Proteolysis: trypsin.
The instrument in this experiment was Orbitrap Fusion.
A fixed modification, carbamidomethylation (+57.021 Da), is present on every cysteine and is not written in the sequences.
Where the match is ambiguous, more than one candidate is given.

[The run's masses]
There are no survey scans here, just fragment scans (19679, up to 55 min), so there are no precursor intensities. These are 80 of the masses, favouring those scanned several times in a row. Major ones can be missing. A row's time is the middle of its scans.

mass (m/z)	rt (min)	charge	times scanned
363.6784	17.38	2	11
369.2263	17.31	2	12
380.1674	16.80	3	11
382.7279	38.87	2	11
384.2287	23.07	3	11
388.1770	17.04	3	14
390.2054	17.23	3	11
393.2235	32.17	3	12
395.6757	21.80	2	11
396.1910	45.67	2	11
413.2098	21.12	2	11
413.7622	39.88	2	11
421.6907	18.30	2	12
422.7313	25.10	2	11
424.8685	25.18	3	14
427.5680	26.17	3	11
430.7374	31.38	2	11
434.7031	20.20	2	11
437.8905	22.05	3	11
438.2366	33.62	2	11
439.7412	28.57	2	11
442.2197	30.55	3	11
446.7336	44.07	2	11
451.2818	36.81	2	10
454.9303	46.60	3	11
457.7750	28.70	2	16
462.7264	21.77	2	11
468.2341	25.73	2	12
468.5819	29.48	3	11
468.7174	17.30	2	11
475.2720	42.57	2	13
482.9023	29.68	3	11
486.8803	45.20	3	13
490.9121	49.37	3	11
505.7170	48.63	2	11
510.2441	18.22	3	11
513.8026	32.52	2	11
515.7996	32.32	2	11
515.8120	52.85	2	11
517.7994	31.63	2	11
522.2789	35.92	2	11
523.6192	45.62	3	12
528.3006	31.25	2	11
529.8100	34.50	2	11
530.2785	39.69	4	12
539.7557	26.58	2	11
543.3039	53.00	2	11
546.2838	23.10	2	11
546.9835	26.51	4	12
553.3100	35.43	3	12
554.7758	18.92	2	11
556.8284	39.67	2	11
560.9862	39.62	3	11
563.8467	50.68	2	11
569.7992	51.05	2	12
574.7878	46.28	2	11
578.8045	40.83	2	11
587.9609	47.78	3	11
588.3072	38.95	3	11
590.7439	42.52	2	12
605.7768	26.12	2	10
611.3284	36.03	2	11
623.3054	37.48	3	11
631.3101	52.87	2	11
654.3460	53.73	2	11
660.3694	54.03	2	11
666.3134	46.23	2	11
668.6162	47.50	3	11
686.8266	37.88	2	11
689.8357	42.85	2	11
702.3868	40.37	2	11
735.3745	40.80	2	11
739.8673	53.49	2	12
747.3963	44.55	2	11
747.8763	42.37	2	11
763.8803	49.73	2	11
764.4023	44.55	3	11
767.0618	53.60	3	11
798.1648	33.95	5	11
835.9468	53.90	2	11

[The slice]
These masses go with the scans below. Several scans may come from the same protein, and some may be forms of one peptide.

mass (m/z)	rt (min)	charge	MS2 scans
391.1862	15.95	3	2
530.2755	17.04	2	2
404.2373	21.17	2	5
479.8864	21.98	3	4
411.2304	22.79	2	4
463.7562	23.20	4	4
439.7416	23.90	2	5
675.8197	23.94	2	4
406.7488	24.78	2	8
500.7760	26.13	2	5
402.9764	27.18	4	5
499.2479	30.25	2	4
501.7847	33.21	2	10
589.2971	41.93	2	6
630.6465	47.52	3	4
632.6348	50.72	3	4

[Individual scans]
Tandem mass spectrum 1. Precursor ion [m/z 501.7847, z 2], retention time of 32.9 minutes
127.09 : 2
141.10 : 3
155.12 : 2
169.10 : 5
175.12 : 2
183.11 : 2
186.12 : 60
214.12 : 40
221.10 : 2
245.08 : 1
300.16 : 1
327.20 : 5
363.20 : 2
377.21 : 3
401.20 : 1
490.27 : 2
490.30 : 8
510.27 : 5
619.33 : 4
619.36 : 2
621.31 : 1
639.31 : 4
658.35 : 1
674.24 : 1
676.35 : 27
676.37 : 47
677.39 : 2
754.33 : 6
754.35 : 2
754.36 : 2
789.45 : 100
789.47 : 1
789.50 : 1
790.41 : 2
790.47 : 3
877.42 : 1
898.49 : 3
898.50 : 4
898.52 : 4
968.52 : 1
Leading candidate: NVIGEITTR, confident, 99%
Ion assignments: y1 175.12; a2 186.12; b2 214.12; internal IGE 300.16; b3 327.20; y3 377.21; internal GEIT 401.20; y4 490.30; y6-H2O 658.35; y6 676.35; y7 789.45

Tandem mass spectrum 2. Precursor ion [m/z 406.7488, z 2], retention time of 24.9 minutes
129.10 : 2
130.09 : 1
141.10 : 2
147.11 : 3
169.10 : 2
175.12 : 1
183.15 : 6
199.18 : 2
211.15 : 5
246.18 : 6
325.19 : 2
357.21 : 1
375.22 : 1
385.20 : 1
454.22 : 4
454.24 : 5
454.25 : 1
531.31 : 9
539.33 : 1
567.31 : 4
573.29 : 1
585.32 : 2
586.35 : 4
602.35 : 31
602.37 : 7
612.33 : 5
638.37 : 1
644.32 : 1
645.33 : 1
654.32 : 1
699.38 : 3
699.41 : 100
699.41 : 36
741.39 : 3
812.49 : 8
Leading candidate: LPAGVEVK, confident, 99%
Ion assignments: y1-H2O 129.10; internal PA-CO 141.10; y1 147.11; internal PA 169.10; a2 183.15; b2 211.15; y2 246.18; internal PAGV 325.19; y3-H2O 357.21; y3 375.22; y5 531.31; b6 567.31; y6-NH3 585.32; y6 602.35; y7 699.41; p 812.49

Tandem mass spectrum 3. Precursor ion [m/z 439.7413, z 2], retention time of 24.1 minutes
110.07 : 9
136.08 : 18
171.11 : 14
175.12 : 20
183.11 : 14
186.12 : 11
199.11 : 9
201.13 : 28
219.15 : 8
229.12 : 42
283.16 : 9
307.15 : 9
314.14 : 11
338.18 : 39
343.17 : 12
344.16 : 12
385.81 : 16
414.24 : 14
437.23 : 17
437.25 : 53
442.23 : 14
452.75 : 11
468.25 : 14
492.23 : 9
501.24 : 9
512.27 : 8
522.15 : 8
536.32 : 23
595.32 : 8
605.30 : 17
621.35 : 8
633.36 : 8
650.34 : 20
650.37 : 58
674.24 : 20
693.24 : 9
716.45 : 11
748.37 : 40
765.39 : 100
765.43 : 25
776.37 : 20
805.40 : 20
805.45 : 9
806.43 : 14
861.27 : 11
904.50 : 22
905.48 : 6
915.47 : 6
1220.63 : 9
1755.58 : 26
Leading candidate: LDNVVYR, confident, 99%
Ion assignments: imm(Y) 136.08; y1 175.12; a2 201.13; b2 229.12; y2 338.18; b3 343.17; y3 437.25; b4 442.23; y4 536.32; y5 650.37; y6-NH3 748.37; y6 765.39

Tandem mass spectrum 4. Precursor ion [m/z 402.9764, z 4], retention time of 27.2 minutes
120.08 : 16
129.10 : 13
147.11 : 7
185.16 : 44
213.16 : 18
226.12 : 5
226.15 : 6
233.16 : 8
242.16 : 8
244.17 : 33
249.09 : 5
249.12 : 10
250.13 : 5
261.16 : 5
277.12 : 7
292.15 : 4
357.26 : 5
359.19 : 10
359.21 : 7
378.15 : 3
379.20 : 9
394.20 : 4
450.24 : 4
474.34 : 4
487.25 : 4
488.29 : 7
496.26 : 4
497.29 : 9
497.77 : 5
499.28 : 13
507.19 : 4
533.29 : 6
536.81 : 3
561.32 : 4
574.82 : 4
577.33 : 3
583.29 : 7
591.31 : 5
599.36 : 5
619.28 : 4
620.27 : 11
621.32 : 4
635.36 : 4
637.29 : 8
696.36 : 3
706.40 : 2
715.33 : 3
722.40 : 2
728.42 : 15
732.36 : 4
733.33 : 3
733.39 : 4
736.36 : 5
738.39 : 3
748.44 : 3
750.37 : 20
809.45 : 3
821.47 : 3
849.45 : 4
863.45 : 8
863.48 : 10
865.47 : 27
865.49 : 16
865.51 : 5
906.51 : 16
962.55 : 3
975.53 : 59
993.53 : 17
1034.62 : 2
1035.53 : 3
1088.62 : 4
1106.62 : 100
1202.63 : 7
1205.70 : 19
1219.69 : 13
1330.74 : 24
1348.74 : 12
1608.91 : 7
Leading candidate: IFEANKPLLSHPDK, fairly confident, 95%
Ion assignments: imm(F) 120.08; y1-H2O 129.10; y1 147.11; a2 233.16; b2 261.16; y5++ 292.15; y3 359.19; y12+++ 450.24; y4 496.26; y13+++ 499.28; y10++ 574.82; y5 583.29; y6 696.36; y7 809.45; y8 906.51; y9 1034.62; y11-NH3 1202.63; y11 1219.69; b12-NH3 1330.74; y12 1348.74

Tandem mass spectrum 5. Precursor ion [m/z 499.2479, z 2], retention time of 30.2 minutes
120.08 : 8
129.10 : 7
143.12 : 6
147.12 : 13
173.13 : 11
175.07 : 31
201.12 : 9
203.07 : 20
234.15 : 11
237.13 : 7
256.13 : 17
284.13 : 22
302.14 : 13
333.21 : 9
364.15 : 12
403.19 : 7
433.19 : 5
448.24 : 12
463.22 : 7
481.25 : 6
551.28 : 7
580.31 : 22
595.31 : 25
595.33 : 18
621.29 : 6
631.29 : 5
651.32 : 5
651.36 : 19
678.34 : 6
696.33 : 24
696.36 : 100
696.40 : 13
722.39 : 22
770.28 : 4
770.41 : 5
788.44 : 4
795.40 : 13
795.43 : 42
Leading candidate: DSVTFDVSK, confident, 99%
Ion assignments: imm(F) 120.08; y1-H2O 129.10; y1 147.12; a2 175.07; b2 203.07; y2 234.15; b3-H2O 284.13; b3 302.14; y3 333.21; internal TFD 364.15; b4 403.19; y4 448.24; internal VTFD 463.22; y5 595.31; y6-H2O 678.34; y6 696.36; y7 795.43

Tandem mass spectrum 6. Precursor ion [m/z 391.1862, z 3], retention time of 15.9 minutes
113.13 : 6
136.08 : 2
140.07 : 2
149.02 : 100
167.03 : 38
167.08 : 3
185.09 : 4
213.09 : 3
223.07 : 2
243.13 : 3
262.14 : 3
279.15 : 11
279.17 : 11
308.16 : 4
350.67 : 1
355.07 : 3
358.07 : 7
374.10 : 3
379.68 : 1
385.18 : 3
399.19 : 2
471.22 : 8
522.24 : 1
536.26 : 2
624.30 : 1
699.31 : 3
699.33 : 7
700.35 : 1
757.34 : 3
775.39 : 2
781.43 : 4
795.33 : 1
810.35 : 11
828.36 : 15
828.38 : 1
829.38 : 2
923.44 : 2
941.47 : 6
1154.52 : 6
Leading candidate: ETLEYHHDK, confident, 99%
Ion assignments: b2-H2O 213.09; y2 262.14; p-H2O+++ 385.18; y3 399.19; y7++ 471.22; y4 536.26; y5 699.31; y6-H2O 810.35; y6 828.36; y7-H2O 923.44

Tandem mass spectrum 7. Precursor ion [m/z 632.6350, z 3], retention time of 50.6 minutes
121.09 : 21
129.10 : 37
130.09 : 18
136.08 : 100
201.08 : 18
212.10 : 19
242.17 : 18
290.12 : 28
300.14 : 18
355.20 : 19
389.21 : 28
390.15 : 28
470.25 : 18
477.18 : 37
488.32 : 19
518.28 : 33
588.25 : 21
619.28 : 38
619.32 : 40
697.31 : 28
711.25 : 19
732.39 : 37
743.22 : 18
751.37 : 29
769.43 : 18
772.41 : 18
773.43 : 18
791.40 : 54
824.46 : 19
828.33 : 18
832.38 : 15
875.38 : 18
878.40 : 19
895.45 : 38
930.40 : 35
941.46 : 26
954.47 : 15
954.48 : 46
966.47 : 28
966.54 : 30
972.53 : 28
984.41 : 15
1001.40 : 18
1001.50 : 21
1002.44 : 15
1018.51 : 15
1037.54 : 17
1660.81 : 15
Leading candidate: GM(ox)NASPEGVAAYLTENAGK, fairly confident, 90%
Ion assignments: imm(Y) 136.08; y4 389.21; b4 390.15; b5 477.18; y6 619.32; y7 732.39; y8 895.45; b10 930.40; y9 966.47; b11-NH3 984.41; y10 1037.54

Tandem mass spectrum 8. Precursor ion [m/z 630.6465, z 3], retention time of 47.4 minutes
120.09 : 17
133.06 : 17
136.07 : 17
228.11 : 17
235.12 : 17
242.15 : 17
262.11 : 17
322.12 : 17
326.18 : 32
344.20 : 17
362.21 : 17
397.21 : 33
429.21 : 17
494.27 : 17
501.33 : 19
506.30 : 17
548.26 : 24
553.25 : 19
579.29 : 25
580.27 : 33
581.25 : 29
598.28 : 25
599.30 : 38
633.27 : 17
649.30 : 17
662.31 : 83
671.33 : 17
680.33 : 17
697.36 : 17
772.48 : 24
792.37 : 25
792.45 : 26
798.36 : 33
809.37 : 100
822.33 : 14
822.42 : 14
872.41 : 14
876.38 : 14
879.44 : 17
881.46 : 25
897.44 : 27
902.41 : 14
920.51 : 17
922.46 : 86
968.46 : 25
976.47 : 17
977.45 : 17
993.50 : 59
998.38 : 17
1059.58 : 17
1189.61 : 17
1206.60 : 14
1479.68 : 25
Leading candidate: EAPLDASNVAIFNGETNK, fairly confident, 90%
Ion assignments: y5 548.26; b6-H2O 579.29; internal PLDASN 598.28; y6 662.31; y7-NH3 792.37; b8 798.36; y7 809.37; b9 897.44; y8 922.46; b10 968.46; y9-NH3 976.47; y9 993.50; y11 1206.60; y14 1479.68

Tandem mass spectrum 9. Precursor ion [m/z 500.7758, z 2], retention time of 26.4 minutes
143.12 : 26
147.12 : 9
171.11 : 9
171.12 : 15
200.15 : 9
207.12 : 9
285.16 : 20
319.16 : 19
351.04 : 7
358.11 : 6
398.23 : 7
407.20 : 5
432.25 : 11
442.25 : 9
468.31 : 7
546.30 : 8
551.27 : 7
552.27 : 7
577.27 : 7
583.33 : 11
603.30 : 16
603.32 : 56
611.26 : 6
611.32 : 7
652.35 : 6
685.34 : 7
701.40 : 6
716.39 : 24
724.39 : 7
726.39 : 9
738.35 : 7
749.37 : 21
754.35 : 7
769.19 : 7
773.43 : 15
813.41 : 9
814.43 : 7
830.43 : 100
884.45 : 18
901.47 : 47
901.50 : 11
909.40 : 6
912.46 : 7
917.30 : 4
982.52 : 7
Leading candidate: VANLGNLGDK, confident, 99%
Ion assignments: a2 143.12; y3 319.16; y8-NH3++ 407.20; y4 432.25; b6-NH3 552.27; y6 603.32; y7 716.39; y8-NH3 813.41; y8 830.43; y9-NH3 884.45; y9 901.47

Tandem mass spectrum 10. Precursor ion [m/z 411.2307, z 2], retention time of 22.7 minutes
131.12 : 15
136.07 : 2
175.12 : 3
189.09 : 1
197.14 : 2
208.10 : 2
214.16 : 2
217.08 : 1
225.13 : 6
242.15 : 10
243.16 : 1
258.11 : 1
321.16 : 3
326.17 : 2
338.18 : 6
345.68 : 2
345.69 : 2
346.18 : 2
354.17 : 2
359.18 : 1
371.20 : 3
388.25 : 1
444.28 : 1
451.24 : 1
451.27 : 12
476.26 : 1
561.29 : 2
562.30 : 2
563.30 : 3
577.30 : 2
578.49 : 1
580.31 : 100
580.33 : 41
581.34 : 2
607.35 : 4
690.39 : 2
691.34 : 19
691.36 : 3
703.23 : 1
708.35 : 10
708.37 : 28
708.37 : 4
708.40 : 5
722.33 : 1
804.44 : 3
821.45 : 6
Leading candidate: IAGEYLR, tentative, 55%
Ion assignments: imm(Y) 136.07; a3 214.16; b3 242.15; internal AGE 258.11; y6-H2O++ 345.68; y6-NH3++ 346.18; y3 451.27; y4-H2O 562.30; y4 580.31; y6-NH3 691.34; y6 708.37; p 821.45

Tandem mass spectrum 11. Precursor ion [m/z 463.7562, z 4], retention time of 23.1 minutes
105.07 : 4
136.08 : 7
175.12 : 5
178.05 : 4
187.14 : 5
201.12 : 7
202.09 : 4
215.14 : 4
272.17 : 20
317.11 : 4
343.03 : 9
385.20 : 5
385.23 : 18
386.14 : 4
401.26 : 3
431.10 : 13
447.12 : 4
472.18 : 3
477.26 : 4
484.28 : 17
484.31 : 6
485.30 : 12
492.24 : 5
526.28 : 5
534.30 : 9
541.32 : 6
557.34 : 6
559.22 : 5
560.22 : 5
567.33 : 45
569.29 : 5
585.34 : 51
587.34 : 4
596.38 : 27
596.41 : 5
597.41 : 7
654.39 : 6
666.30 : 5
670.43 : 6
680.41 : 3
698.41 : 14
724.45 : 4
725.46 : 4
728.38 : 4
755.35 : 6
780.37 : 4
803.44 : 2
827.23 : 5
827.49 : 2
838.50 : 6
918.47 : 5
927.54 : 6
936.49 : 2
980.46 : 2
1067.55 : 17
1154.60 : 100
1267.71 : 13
Leading candidate: RVEVTISNDNQPVKPR, confident, 99%
Ion assignments: y1 175.12; internal TI-CO 187.14; internal VT 201.12; internal TI 215.14; y2 272.17; b3 385.23; internal NDNQ 472.18; y8++ 477.26; b4 484.28; a5 557.34; b5-H2O 567.33; y10-NH3++ 569.29; b5 585.34; y5 596.38; b6-H2O 680.41; b6 698.41; y6 724.45; y7 838.50; y8-NH3 936.49; y9 1067.55; y10 1154.60

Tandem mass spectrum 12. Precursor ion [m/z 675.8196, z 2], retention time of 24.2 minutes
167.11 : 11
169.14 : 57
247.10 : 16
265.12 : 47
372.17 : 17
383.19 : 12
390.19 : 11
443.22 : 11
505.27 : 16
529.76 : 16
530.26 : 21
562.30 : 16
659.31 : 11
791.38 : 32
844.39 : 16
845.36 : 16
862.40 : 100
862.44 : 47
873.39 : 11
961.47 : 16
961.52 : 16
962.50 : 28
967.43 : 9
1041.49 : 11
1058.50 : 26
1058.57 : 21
Leading candidate: EYPVADNGSVSGR, fairly confident, 90%
Ion assignments: a2 265.12; internal PVAD 383.19; y5 505.27; y11++ 529.76; y6 562.30; y7-NH3 659.31; y9-H2O 844.39; y9-NH3 845.36; y9 862.40; y10 961.47; y11-NH3 1041.49; y11 1058.50

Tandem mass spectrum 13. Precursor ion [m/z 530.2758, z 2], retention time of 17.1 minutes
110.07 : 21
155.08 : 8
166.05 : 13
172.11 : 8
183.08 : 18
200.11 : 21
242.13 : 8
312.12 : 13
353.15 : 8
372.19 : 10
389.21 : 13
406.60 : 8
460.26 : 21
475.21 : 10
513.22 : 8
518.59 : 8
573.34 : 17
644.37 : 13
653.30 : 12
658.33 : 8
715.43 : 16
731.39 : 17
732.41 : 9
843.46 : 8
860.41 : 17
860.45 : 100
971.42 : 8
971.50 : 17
Leading candidate: AQESAIANGAK, confident, 99%
Ion assignments: a2 172.11; b2-NH3 183.08; b3-NH3 312.12; y4-NH3 372.19; y4 389.21; y5 460.26; y6 573.34; y7 644.37; y9 860.45

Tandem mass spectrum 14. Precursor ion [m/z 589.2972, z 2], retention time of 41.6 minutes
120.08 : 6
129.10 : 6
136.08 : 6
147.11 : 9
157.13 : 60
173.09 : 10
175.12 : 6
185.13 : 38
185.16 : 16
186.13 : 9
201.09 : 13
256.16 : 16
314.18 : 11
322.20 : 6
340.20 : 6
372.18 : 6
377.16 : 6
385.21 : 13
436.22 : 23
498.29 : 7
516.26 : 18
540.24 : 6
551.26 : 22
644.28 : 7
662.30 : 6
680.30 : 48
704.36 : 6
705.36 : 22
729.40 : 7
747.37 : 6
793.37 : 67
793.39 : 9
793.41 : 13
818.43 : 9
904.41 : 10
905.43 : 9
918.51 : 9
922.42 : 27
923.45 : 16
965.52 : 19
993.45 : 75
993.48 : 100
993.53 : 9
Leading candidate: ALAELEDNFR, confident, 99%
Ion assignments: imm(F) 120.08; a2 157.13; b2 185.13; b3 256.16; b4 385.21; y3 436.22; b5 498.29; y4 551.26; y5-H2O 662.30; y5 680.30; y6 793.39; y7-H2O 904.41; y7 922.42; y8 993.45

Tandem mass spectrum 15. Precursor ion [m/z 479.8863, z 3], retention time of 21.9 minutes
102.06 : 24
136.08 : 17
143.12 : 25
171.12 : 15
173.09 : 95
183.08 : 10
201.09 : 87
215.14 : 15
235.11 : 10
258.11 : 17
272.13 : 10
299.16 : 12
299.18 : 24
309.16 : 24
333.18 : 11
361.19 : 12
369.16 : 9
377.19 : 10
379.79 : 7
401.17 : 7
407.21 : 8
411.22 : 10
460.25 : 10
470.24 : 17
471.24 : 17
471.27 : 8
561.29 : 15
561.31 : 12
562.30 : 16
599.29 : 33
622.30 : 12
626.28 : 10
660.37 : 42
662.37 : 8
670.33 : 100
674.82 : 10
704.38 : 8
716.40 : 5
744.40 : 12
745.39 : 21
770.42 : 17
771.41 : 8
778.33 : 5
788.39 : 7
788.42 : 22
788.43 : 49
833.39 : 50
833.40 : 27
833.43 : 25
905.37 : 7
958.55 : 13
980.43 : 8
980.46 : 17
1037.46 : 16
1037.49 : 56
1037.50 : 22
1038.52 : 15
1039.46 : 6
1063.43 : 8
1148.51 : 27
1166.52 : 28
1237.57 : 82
Leading candidate: AEAEGFYAEHSAR, confident, 99%
Ion assignments: imm(E) 102.06; imm(Y) 136.08; a2 173.09; b2-H2O 183.08; b2 201.09; internal YA 235.11; b3 272.13; b4 401.17; y4 470.24; y5 599.29; y6 670.33; y7 833.39; y8 980.46; y9 1037.49; y10-H2O 1148.51; y10 1166.52; y11 1237.57

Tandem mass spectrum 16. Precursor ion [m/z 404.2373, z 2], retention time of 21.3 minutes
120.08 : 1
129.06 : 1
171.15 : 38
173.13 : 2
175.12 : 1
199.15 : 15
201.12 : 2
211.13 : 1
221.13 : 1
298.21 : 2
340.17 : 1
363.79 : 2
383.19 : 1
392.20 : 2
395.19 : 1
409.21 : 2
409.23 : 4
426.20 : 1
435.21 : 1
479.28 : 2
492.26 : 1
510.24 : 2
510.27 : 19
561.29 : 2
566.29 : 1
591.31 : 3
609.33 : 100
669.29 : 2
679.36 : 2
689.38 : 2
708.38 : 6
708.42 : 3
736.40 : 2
Leading candidate: VVVTYAR, fairly confident, 90%
Ion assignments: a2 171.15; y1 175.12; b2 199.15; internal VT 201.12; b3 298.21; y3-NH3 392.20; y3 409.21; y4-H2O 492.26; y4 510.27; y5 609.33; y6 708.42

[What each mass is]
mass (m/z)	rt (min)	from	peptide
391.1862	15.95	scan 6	ETLEYHHDK
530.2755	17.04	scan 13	AQESAIANGAK
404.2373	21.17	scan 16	VVVTYAR
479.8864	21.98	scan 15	AEAEGFYAEHSAR
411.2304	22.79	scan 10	IAGEYLR (uncertain)
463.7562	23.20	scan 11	RVEVTISNDNQPVKPR
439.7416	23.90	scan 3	LDNVVYR
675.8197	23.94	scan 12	EYPVADNGSVSGR
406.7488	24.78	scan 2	LPAGVEVK
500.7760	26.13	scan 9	VANLGNLGDK
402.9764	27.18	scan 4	IFEANKPLLSHPDK
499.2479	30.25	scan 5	DSVTFDVSK
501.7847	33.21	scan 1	NVIGEITTR
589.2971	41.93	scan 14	ALAELEDNFR
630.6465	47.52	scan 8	EAPLDASNVAIFNGETNK
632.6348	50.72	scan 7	GM(ox)NASPEGVAAYLTENAGK